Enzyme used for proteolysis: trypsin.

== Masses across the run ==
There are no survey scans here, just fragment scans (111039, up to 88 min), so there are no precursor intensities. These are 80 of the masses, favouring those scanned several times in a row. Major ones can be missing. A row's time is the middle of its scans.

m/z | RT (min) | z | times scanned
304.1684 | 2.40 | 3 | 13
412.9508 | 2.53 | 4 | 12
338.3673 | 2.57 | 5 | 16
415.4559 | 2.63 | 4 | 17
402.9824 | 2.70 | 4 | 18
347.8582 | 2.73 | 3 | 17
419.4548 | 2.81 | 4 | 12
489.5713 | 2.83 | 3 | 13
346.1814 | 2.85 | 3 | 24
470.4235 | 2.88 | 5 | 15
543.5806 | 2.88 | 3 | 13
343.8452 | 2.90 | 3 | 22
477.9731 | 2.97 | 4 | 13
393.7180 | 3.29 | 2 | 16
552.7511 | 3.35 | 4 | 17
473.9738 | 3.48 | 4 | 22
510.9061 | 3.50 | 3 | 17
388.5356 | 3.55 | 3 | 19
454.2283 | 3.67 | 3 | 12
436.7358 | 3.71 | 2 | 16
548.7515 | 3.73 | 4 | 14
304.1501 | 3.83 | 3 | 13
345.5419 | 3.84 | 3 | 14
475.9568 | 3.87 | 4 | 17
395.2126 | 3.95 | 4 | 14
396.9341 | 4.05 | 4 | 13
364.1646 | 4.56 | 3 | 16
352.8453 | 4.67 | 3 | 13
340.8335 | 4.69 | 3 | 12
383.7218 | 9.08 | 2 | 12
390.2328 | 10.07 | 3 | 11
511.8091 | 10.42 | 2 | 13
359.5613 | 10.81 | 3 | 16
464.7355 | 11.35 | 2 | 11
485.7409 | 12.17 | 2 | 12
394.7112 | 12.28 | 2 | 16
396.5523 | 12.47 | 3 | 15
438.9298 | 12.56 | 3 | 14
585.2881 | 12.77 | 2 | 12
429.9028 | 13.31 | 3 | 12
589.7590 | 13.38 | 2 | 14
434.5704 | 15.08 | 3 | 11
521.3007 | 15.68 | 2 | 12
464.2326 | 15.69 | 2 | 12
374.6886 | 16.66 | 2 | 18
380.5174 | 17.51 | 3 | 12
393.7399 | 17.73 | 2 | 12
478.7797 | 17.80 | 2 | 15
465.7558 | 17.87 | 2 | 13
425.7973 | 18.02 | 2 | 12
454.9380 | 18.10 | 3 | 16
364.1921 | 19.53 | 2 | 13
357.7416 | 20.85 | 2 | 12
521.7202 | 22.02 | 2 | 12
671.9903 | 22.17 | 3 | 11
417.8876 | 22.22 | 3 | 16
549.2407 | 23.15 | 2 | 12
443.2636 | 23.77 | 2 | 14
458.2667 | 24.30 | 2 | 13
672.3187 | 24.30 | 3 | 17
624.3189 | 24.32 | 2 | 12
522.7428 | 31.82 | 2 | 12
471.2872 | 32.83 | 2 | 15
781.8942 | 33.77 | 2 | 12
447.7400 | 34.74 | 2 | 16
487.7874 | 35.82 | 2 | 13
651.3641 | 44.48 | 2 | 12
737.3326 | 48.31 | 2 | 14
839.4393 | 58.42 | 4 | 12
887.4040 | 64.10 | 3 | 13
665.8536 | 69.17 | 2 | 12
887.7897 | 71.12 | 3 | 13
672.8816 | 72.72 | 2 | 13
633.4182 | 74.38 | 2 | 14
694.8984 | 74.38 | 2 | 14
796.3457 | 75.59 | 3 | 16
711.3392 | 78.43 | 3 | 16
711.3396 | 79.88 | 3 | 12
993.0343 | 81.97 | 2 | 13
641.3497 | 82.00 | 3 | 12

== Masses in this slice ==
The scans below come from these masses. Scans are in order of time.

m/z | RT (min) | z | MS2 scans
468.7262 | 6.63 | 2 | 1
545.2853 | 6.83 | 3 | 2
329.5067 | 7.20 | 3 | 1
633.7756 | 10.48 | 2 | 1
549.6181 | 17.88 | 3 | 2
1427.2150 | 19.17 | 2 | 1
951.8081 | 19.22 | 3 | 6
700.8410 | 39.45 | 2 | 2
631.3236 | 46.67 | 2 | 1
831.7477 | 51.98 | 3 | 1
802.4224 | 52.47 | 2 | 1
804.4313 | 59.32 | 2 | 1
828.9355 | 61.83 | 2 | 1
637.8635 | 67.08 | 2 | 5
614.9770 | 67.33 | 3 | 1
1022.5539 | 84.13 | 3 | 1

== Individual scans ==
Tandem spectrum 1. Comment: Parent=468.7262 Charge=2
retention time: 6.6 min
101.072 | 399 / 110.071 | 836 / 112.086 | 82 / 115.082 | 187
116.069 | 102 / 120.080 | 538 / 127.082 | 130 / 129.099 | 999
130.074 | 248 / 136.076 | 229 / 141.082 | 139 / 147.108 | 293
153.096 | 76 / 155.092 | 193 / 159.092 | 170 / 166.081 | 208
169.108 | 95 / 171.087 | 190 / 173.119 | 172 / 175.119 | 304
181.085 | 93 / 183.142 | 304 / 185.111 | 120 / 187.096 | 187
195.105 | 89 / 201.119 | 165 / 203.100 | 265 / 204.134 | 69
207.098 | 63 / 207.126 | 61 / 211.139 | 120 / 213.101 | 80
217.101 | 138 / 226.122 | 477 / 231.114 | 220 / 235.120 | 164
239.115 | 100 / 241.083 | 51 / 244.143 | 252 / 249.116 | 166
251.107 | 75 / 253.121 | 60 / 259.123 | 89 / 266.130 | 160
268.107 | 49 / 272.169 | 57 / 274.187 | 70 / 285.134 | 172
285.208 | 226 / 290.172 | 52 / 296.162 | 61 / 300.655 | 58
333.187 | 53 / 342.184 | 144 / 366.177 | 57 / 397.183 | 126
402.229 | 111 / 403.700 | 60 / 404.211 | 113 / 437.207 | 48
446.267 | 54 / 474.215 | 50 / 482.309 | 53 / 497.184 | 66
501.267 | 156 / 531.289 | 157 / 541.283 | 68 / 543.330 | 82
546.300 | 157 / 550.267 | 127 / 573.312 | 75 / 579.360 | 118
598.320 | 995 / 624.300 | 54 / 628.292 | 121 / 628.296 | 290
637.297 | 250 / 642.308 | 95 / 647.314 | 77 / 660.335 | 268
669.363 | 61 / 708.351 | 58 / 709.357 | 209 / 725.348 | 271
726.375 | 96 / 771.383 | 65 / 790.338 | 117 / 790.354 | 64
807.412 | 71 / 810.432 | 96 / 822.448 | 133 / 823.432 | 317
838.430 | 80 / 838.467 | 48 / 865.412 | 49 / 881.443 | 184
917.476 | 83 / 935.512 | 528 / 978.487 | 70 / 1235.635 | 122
Proposed peptide: unidentified

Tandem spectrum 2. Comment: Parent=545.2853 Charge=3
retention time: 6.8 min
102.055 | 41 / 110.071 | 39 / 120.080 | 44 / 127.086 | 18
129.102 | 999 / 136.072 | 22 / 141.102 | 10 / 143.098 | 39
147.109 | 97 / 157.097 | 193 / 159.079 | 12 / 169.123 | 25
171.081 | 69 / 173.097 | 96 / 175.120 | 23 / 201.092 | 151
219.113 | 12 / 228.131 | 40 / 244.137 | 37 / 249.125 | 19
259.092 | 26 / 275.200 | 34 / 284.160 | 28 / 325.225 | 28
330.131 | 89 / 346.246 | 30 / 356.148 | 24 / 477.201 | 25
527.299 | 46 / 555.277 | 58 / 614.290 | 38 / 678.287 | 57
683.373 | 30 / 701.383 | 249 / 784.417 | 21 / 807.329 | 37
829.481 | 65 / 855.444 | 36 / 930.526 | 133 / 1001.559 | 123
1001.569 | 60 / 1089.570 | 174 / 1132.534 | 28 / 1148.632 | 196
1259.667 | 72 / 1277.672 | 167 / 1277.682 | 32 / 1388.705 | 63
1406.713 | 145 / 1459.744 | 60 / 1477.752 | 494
Proposed peptide: GVAEEFATKPEEAKK - 99%
Interpreted peaks: y3 +AKK = 346.25, y6 +PEE = 701.38, y7 +K = 829.48, y8 +T = 930.53, y9 +A = 1001.56, y10 +F = 1148.63, y11 +E = 1277.67, y12 +E = 1406.71, y13 +A = 1477.75, b2 +GV = 157.10, b3 +A = 228.13, y6-H2O = 683.37, y11-H2O = 1259.67, y12-H2O = 1388.71, y13-H2O = 1459.74, a2 = 129.10, int. FA = 219.11, int. EE = 259.09, int. AEE = 330.13, int. AEEF = 477.20, int. PEEAK = 555.28, immonium E = 102.06, immonium F = 120.08

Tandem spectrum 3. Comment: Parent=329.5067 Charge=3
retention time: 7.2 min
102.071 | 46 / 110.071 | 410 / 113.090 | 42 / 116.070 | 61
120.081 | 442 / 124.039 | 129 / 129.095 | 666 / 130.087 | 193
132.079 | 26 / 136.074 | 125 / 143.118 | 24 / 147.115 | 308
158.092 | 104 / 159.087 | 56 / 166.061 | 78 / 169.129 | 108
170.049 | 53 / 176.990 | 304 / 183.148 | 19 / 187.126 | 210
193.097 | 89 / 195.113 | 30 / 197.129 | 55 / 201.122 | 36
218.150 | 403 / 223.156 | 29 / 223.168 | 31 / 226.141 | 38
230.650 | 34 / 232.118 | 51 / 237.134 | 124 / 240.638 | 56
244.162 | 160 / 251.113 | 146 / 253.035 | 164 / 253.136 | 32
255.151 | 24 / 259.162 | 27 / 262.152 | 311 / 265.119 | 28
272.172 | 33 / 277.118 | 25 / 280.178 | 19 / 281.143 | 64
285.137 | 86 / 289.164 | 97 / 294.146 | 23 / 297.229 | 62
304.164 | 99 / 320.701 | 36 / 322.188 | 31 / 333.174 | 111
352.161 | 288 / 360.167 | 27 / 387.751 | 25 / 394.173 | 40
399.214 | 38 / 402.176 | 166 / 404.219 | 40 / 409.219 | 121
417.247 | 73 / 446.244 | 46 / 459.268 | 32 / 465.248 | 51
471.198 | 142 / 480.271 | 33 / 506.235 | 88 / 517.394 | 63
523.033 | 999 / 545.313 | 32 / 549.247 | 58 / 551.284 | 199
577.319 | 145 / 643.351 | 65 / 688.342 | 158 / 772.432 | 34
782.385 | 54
Proposed peptide: NALHFADAK - 99%
Interpreted peaks: y1 +K = 147.12, y2 +A = 218.15, y3 +D = 333.17, y4 +A = 404.22, y5 +F = 551.28, y6 +H = 688.34, y1-NH3 = 130.09, y2-NH3 = 201.12, a2 = 158.09, int. ALH = 322.19, int. HFAD = 471.20, immonium H = 110.07, immonium F = 120.08
Probable co-eluting peptide: GYKPVPVPHAPR, charge 4, m/z 330.19; its peaks: y2 = 272.17, b4 = 446.24, y4 = 480.27, b5 = 545.31, y5 = 577.32

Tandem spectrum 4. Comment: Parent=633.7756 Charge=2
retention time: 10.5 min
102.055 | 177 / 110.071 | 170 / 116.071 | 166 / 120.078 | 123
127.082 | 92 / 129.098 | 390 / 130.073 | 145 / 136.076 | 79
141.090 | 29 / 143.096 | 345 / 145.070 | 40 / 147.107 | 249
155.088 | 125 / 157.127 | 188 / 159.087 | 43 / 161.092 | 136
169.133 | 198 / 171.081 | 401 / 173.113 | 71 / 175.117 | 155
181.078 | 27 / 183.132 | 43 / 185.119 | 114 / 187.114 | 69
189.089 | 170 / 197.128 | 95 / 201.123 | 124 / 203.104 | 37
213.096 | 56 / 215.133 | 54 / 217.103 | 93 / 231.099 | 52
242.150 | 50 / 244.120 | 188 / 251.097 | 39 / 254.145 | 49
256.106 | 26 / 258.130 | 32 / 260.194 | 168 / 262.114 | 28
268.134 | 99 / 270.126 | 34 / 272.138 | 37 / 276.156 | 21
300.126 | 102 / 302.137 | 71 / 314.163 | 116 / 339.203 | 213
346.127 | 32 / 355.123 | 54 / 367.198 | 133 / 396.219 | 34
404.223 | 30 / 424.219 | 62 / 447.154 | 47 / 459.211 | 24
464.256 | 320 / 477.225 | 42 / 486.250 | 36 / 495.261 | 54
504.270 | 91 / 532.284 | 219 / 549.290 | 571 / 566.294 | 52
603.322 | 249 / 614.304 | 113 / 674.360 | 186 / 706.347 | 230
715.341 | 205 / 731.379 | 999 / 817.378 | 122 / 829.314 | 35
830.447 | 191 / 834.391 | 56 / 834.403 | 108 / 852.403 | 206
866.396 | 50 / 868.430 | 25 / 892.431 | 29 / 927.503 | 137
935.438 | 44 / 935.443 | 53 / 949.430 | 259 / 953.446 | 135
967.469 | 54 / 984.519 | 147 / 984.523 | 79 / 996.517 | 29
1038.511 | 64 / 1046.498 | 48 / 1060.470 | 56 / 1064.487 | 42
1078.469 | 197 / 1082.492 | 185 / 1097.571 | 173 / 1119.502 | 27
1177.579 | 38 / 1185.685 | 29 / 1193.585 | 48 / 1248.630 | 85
Proposed peptide: STEDQAMEDIK - 85%
Interpreted peaks: y2 +IK = 260.19, y4 +ED = 504.27, y6 +AM = 706.35, y7 +Q = 834.40, y8 +D = 949.43, y9 +E = 1078.47, b2 +ST = 189.09, y4-H2O = 486.25, y7-NH3 = 817.38, y9-H2O = 1060.47, a2 = 161.09, immonium E = 102.06

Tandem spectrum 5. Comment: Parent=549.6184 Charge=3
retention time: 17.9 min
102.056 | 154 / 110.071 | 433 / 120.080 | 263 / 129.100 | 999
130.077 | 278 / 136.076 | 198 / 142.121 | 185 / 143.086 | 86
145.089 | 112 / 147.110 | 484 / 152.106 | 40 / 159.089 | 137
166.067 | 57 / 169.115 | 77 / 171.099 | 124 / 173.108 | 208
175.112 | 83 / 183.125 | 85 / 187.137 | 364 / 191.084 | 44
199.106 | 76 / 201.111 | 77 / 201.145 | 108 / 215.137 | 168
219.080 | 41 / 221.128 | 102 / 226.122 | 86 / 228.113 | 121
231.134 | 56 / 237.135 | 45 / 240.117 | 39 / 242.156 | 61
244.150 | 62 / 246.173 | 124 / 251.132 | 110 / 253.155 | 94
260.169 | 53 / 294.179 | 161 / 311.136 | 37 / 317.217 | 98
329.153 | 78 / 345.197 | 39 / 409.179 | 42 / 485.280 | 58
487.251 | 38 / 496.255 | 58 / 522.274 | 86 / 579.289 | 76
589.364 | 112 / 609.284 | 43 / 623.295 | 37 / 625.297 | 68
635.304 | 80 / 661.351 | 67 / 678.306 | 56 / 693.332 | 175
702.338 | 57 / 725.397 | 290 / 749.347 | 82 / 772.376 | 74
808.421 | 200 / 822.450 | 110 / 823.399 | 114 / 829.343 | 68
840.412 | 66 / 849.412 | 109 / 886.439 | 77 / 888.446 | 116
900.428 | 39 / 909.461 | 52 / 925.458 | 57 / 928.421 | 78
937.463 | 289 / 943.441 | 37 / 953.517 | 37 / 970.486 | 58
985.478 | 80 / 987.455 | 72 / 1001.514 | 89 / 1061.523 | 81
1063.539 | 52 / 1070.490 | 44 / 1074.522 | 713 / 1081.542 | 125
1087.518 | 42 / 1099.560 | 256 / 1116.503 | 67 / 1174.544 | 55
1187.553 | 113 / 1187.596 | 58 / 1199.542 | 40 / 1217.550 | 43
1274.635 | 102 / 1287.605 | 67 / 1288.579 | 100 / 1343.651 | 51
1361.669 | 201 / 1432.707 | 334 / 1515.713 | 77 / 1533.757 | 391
Proposed peptide: ITASSIHEFNTEAVK - 99%
Interpreted peaks: y1 +K = 147.11, y3 +AV = 317.22, y6 +NTE = 661.35, y7 +F = 808.42, y8 +E = 937.46, y9 +H = 1074.52, y10 +I = 1187.60, y11 +S = 1274.64, y12 +S = 1361.67, y13 +A = 1432.71, y14 +T = 1533.76, b2 +IT = 215.14, y12-H2O = 1343.65, immonium E = 102.06, immonium H = 110.07, immonium F = 120.08

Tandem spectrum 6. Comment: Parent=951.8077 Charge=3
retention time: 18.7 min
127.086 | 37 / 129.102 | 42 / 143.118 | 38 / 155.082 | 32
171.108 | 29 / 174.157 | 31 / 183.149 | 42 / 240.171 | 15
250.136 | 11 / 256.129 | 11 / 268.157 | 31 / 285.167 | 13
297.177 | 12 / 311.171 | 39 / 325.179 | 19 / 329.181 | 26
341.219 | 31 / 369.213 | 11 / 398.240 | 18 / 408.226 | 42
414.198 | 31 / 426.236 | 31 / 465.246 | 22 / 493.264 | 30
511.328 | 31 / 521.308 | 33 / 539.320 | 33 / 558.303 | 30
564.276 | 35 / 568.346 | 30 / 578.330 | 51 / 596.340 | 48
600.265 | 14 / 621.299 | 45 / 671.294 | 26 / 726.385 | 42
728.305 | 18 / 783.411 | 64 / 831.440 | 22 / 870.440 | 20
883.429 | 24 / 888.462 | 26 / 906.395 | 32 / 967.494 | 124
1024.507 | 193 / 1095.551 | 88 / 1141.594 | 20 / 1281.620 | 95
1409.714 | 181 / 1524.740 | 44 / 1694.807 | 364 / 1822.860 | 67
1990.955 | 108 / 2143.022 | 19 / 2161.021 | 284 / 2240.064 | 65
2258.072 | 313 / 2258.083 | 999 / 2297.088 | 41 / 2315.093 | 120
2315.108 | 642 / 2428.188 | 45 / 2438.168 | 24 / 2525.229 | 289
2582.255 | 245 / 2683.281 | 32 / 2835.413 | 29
Proposed peptide: GLTGPIGPP(+15.99)GPAGAP(+15.99)GDKGEAGPSGPAGPTGAR - 70%
Interpreted peaks: y6 = 558.30, y8 +PA = 726.39, y9 +G = 783.41, y10 +S = 870.44, y11 +P = 967.49, y12 +G = 1024.51, y13 +A = 1095.55, y15 +GE = 1281.62, y16 +K = 1409.71, y17 +D = 1524.74, y19 +P(+15.99)G = 1694.81, y20(2+) +A = 883.43, y21 +G = 1822.86, y23 +PA = 1990.96, y25 +P(+15.99)G = 2161.02, y26 +P = 2258.08, y27 +G = 2315.11, y28 +I = 2428.19, y29 +P = 2525.23, y30 +G = 2582.26, y31 +T = 2683.28, b4 = 329.18, b5 +P = 426.24, b6 +I = 539.32, b7 +G = 596.34, y3-H2O = 285.17, y25-H2O = 2143.02, y26-H2O = 2240.06, y27-H2O = 2297.09, b4-H2O = 311.17, b5-H2O = 408.23, b6-H2O = 521.31, b7-H2O = 578.33, b14-H2O = 1141.59, a2 = 143.12, a5 = 398.24, a7 = 568.35, int. GP-CO = 127.09, int. GP = 155.08, int. TGP = 256.13, int. LTGP = 369.21, int. P(+15.99)GDK = 414.20, int. P(+15.99)GDKGE = 600.27

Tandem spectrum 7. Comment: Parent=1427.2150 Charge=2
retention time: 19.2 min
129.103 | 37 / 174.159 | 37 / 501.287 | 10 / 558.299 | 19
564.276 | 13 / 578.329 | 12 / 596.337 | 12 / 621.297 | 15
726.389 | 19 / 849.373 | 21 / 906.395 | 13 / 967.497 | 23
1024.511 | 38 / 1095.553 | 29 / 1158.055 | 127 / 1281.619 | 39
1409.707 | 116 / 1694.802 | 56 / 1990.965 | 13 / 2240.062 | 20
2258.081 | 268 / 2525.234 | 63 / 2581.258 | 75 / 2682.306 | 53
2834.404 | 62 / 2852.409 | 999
Proposed peptide: GLTGPIGPP(+15.99)GPAGAP(+15.99)GDKGEAGPSGPAGPTGAR - 35%
Interpreted peaks: y6 = 558.30, y8 +PA = 726.39, y11 +PSG = 967.50, y12 +G = 1024.51, y13 +A = 1095.55, y15 +GE = 1281.62, y16 +K = 1409.71, y19 +P(+15.99)GD = 1694.80, y23 = 1990.97, y26 +PP(+15.99)G = 2258.08, y27(2+) +G = 1158.06, y29 +PI = 2525.23, b7 = 596.34, y26-H2O = 2240.06, b7-H2O = 578.33

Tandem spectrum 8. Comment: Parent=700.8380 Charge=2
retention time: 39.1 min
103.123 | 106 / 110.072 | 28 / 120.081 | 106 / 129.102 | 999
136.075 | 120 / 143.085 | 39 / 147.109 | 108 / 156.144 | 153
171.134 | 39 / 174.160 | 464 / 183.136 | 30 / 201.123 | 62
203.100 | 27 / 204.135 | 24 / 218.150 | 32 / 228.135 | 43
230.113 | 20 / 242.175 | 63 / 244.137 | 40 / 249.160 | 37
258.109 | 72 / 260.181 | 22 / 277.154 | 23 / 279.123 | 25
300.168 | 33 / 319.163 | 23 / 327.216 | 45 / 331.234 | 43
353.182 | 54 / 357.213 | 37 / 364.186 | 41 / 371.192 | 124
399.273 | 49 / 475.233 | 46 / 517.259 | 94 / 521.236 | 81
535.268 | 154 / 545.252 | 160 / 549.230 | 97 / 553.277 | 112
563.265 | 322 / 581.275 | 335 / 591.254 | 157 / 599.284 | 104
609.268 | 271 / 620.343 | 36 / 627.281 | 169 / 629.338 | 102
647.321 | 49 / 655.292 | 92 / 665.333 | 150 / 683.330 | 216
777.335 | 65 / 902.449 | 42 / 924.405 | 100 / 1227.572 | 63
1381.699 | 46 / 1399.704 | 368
Proposed peptide: SIYLFTGNDAN(+0.98)GK - 60%
Interpreted peaks: y2 +GK = 204.14, y3 +N(+0.98) = 319.16, y8 = 777.34, y9 +F = 924.41, b2 +SI = 201.12, b3 +Y = 364.19, y1-H2O = 129.10, immonium F = 120.08, immonium Y = 136.08

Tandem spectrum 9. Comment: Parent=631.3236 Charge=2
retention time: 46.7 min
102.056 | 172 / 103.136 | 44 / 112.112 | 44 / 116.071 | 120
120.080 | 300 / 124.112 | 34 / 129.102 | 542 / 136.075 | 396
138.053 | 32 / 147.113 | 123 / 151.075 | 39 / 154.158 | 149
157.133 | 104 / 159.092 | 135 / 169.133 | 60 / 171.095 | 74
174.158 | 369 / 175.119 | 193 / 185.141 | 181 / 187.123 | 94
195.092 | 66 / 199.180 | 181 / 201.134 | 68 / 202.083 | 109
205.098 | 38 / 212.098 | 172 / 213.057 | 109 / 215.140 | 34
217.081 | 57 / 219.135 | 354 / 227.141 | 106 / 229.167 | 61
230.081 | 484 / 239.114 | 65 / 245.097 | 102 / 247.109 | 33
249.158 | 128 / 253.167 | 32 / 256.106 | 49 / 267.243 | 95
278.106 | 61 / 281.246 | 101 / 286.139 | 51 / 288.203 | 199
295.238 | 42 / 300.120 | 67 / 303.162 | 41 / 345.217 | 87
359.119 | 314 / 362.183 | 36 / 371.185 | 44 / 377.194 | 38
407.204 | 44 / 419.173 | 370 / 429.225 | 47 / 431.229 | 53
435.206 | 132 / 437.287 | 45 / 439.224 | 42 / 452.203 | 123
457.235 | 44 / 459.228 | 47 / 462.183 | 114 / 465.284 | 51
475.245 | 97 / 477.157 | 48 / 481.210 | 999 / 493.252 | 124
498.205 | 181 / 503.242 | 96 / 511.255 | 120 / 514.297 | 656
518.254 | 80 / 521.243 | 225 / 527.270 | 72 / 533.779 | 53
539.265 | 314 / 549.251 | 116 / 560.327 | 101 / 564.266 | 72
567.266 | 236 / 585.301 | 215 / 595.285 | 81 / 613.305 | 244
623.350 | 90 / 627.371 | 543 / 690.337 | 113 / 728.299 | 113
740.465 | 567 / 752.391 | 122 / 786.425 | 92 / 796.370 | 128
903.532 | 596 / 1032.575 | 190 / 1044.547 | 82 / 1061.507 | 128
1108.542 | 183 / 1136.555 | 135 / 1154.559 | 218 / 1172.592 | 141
Proposed peptide: NDEYLLPELR - 99%
Interpreted peaks: y1 +R = 175.12, y2 +L = 288.20, y4 +PE = 514.30, y6 +LL = 740.47, y7 +Y = 903.53, y8 +E = 1032.58, b3 +NDE = 359.12, a2 = 202.08, immonium E = 102.06, immonium Y = 136.08

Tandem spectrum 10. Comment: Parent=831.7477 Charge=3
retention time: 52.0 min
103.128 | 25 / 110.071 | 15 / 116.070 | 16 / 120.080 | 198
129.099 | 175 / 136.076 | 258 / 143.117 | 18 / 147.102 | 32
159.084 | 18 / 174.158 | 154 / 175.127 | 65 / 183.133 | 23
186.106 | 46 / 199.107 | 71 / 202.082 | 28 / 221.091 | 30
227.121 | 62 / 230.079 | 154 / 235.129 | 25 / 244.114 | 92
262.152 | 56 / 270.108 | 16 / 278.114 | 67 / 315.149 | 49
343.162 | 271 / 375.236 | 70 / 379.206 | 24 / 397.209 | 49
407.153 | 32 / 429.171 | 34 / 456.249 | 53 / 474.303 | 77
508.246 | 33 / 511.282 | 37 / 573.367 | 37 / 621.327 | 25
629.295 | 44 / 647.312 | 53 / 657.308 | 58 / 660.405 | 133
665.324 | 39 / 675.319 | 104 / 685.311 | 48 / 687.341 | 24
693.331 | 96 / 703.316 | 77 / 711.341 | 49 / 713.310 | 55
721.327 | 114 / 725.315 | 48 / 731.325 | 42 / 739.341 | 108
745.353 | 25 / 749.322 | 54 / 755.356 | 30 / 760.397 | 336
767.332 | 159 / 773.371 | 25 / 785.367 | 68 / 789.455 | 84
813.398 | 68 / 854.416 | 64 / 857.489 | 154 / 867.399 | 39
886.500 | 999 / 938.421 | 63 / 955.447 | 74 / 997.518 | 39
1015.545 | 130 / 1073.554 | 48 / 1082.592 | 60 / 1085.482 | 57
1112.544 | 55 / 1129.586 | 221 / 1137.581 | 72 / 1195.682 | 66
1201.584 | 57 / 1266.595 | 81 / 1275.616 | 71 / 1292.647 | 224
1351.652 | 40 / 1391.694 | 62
Proposed peptide: NDLIANNEAFVYNEPESVVISR - 99%
Interpreted peaks: y2 +SR = 262.15, y3 +I = 375.24, y4 +V = 474.30, y5 +V = 573.37, y6 +S = 660.41, y7 +E = 789.46, y8 +P = 886.50, y9 +E = 1015.55, y10 +N = 1129.59, y11 +Y = 1292.65, b2 +ND = 230.08, b3 +L = 343.16, b4 +I = 456.25, b9 = 955.45, b11 +FV = 1201.58, y11-NH3 = 1275.62, b9-NH3 = 938.42, b10-NH3 = 1085.48, a2 = 202.08, int. YN = 278.11, int. YNE = 407.15, int. ANNE = 429.17, immonium F = 120.08, immonium Y = 136.08

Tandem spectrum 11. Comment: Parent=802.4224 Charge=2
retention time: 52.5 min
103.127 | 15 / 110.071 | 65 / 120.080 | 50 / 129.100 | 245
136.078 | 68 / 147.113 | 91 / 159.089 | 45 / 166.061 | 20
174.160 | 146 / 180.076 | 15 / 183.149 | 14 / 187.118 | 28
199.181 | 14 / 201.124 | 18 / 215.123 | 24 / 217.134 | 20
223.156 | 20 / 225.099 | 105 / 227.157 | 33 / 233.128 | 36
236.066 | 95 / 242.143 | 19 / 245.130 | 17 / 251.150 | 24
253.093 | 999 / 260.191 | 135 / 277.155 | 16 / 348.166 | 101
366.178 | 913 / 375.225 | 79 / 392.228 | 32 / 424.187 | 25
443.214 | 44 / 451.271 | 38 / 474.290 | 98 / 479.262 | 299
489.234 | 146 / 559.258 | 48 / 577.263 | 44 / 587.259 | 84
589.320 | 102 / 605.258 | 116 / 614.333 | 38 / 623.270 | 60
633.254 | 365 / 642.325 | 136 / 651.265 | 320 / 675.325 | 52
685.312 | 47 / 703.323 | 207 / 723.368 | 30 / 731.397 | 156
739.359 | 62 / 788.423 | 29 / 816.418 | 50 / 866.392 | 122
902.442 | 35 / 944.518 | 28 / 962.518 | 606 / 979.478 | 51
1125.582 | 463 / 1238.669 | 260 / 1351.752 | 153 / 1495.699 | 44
Proposed peptide: DHLIYPYLDVDLK - 99%
Interpreted peaks: y1 +K = 147.11, y3 +DL = 375.23, y4 +V = 474.29, y5 +D = 589.32, y8 +PYL = 962.52, y9 +Y = 1125.58, y10 +I = 1238.67, y11 +L = 1351.75, b2 +DH = 253.09, b3 +L = 366.18, b4 +I = 479.26, b5 +Y = 642.33, b7 +PY = 902.44, y8-H2O = 944.52, b3-H2O = 348.17, a2 = 225.10, a5 = 614.33, int. HL-CO = 223.16, int. HL = 251.15, int. IY = 277.16, int. YPY = 424.19, int. LDVD = 443.21, int. PYLD = 489.23, immonium H = 110.07, immonium Y = 136.08

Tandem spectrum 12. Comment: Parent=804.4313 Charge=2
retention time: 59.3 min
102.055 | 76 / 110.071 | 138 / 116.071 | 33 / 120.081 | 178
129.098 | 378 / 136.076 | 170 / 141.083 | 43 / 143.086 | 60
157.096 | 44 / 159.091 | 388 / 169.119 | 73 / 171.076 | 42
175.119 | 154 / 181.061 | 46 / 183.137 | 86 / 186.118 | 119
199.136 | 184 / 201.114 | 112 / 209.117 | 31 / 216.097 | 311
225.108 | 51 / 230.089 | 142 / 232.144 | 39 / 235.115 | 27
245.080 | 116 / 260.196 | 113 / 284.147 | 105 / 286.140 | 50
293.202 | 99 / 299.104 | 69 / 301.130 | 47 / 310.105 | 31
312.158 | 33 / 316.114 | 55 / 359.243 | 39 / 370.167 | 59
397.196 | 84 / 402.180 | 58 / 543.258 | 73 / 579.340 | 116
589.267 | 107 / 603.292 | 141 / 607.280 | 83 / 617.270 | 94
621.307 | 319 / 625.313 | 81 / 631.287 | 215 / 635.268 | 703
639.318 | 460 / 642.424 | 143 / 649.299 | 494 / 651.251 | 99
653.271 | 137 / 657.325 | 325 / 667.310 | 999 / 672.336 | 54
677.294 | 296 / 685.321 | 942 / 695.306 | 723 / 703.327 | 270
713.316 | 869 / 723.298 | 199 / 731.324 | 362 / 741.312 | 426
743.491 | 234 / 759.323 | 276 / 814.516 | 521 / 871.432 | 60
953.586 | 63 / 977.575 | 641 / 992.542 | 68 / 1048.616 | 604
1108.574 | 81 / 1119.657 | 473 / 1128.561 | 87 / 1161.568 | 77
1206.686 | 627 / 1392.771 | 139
Proposed peptide: TNWSAAYATGLLLAR - 80%; else TNWSAAYATGLLIAR - 20%
The I/L forms fit the peaks equally well.
Interpreted peaks (top candidate): y1 +R = 175.12, y3 +LA = 359.24, y6 +GLL = 642.42, y7 +T = 743.49, y8 +A = 814.52, y9 +Y = 977.58, y10 +A = 1048.62, y11 +A = 1119.66, y12 +S = 1206.69, y13 +W = 1392.77, b2 +TN = 216.10, b3 +W = 402.18, b6 +SAA = 631.29, a6 = 603.29, immonium Y = 136.08, immonium W = 159.09

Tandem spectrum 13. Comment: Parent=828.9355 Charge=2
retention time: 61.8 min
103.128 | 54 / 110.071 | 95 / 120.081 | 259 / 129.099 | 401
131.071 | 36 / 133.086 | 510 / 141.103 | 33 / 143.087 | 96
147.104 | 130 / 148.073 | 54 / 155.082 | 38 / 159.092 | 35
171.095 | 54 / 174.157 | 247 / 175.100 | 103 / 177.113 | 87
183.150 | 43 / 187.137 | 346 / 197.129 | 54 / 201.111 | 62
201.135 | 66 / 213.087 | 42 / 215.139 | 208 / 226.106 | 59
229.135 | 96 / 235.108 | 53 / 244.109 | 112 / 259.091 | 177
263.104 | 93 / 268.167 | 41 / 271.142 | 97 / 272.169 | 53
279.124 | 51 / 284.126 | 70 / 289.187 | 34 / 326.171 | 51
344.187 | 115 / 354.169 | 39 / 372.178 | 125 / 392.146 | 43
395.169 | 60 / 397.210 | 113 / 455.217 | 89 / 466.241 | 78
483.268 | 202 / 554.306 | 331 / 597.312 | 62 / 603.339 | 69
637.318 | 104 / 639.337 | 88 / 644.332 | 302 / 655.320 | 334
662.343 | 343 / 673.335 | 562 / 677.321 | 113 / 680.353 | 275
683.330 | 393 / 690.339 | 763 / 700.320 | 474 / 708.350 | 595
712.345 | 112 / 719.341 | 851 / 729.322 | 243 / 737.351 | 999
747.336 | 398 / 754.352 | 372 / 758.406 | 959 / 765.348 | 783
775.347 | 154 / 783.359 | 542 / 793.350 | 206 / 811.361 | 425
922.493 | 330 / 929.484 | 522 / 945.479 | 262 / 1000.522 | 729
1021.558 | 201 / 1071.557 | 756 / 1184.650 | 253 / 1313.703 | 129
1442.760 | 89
Proposed peptide: TLEELAAVFEAPNPR - 99%
Interpreted peaks: y2 +PR = 272.17, y4 +PN = 483.27, y5 +A = 554.31, y8 +VFE = 929.48, y9 +A = 1000.52, y10 +A = 1071.56, y11 +L = 1184.65, b2 +TL = 215.14, b3 +E = 344.19, y4-NH3 = 466.24, b2-H2O = 197.13, b3-H2O = 326.17, b4-H2O = 455.22, b6-H2O = 639.34, int. LEE-H2O = 354.17, int. LEE = 372.18, immonium F = 120.08

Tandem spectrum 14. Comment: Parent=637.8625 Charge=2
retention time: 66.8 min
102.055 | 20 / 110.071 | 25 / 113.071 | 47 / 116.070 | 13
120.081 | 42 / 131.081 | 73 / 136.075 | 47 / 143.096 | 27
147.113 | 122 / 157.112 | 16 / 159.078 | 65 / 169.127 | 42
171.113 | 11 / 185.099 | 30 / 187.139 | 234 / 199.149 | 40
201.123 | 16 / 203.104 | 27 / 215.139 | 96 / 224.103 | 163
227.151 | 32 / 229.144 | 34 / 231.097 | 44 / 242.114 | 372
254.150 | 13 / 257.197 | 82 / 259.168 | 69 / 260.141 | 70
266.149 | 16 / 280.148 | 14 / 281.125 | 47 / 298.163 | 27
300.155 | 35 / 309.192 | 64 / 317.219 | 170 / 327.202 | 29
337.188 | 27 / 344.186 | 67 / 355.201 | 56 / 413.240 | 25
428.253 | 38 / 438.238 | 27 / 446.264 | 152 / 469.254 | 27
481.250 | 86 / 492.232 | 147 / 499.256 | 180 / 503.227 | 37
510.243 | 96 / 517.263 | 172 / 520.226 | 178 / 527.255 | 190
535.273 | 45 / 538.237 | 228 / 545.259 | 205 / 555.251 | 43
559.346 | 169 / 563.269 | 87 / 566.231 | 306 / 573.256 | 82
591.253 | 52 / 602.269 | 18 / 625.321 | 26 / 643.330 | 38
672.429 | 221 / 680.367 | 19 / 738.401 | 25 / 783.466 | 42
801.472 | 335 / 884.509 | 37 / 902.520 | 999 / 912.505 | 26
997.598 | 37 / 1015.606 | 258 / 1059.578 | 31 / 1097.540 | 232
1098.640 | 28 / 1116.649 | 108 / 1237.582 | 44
Proposed peptide: GTTLTELLEGLK - 99%
Interpreted peaks: y1 +K = 147.11, y3 +GL = 317.22, y4 +E = 446.26, y5 +L = 559.35, y6 +L = 672.43, y7 +E = 801.47, y8 +T = 902.52, y9 +L = 1015.61, y10 +T = 1116.65, b2 +GT = 159.08, y4-H2O = 428.25, y7-H2O = 783.47, y8-H2O = 884.51, y9-H2O = 997.60, y10-H2O = 1098.64, b3-H2O = 242.11, b4-H2O = 355.20, a2 = 131.08, int. GL = 171.11, int. TT = 203.10, int. TL = 215.14, int. TE = 231.10, int. LEG = 300.16, int. LLEG = 413.24, immonium E = 102.06

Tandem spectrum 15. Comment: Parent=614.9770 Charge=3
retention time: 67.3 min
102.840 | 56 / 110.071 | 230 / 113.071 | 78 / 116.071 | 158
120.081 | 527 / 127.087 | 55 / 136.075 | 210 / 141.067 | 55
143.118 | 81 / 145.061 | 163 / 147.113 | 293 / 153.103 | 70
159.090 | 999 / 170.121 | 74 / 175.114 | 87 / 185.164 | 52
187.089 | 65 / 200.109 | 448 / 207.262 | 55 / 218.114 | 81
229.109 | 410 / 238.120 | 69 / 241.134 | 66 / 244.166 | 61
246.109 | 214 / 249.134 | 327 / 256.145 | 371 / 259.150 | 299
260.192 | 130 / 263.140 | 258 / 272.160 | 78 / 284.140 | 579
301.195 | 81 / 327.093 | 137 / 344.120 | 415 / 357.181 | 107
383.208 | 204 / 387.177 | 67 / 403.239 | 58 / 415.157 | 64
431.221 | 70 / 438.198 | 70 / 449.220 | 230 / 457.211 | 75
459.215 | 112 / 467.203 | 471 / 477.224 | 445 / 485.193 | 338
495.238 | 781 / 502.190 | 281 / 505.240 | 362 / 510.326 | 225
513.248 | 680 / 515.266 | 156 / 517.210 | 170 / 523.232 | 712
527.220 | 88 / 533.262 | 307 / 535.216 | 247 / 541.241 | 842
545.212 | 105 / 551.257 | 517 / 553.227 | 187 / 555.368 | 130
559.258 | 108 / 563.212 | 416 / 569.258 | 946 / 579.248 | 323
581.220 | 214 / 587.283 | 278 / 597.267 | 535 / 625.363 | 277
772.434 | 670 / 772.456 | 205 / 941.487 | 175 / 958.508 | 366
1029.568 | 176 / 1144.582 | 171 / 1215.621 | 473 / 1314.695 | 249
Proposed peptide: SGTPWVADAWFDHILK - 99%
Interpreted peaks: y1 +K = 147.11, y2 +L = 260.19, y5 +DHI = 625.36, y6 +F = 772.43, y7 +W = 958.51, y8 +A = 1029.57, y9 +D = 1144.58, y10 +A = 1215.62, y11 +V = 1314.70, b2 +SG = 145.06, b3 +T = 246.11, y7-NH3 = 941.49, a3 = 218.11, int. PWV = 383.21, int. FDHI = 513.25, immonium H = 110.07, immonium F = 120.08, immonium W = 159.09

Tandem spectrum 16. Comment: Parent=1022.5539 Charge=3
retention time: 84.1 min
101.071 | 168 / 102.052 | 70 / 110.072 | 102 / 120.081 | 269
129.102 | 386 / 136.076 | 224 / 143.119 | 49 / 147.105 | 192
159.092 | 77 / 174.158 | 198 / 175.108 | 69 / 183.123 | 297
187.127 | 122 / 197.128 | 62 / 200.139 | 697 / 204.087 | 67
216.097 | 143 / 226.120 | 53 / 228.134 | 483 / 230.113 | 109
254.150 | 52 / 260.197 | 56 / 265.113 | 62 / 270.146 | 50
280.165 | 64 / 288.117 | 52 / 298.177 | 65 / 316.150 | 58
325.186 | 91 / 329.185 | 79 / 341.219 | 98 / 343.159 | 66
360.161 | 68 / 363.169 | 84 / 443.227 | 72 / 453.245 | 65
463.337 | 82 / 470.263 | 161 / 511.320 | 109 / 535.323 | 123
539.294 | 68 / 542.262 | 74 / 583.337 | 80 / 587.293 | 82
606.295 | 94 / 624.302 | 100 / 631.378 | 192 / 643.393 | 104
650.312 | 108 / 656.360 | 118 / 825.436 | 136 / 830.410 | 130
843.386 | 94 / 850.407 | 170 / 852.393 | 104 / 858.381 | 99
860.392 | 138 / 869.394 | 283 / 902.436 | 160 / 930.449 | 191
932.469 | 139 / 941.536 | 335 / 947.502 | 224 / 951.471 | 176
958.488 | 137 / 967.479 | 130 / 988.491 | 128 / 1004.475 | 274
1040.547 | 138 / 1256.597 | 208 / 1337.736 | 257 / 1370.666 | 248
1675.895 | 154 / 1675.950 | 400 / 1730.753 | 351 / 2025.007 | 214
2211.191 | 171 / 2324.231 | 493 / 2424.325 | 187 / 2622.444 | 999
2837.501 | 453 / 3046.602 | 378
Proposed peptide: QVTNPTVLDNLGHPIQGGLYDLALGAFLK at M+1 - 60%
Interpreted peaks: y2 +LK = 260.20, y5 +GAF = 535.32, y13 = 1337.74, y16 +PIQ = 1675.95, y23 = 2424.33, y25 +PT = 2622.44, y27 +TN = 2837.50, b2 +QV = 228.13, b3 +T = 329.19, b4 +N = 443.23, y1-H2O = 129.10, y6-NH3 = 631.38, y20-NH3(2+) = 1040.55, b6-NH3 = 624.30, b9-NH3 = 951.47, a1 = 101.07, a2 = 200.14, int. PTV-H2O = 280.17, int. PTV = 298.18, int. LDN = 343.16, int. PIQGG = 453.25, immonium H = 110.07, immonium F = 120.08, immonium Y = 136.08

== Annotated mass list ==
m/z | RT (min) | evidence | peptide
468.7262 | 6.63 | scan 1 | unlabelled
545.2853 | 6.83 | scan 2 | GVAEEFATKPEEAKK
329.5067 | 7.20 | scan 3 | NALHFADAK
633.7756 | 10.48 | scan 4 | STEDQAMEDIK
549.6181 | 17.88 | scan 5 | ITASSIHEFNTEAVK
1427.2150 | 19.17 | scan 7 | GLTGPIGPP(+15.99)GPAGAP(+15.99)GDKGEAGPSGPAGPTGAR (only a guess)
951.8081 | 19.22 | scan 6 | GLTGPIGPP(+15.99)GPAGAP(+15.99)GDKGEAGPSGPAGPTGAR (uncertain)
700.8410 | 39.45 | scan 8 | SIYLFTGNDAN(+0.98)GK (uncertain)
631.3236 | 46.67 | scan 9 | NDEYLLPELR
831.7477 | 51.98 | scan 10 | NDLIANNEAFVYNEPESVVISR
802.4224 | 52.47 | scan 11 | DHLIYPYLDVDLK
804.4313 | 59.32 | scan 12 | TNWSAAYATGLLLAR (I or L uncertain)
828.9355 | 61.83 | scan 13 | TLEELAAVFEAPNPR
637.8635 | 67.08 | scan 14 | GTTLTELLEGLK
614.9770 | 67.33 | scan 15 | SGTPWVADAWFDHILK
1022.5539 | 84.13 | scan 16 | QVTNPTVLDNLGHPIQGGLYDLALGAFLK at M+1 (uncertain)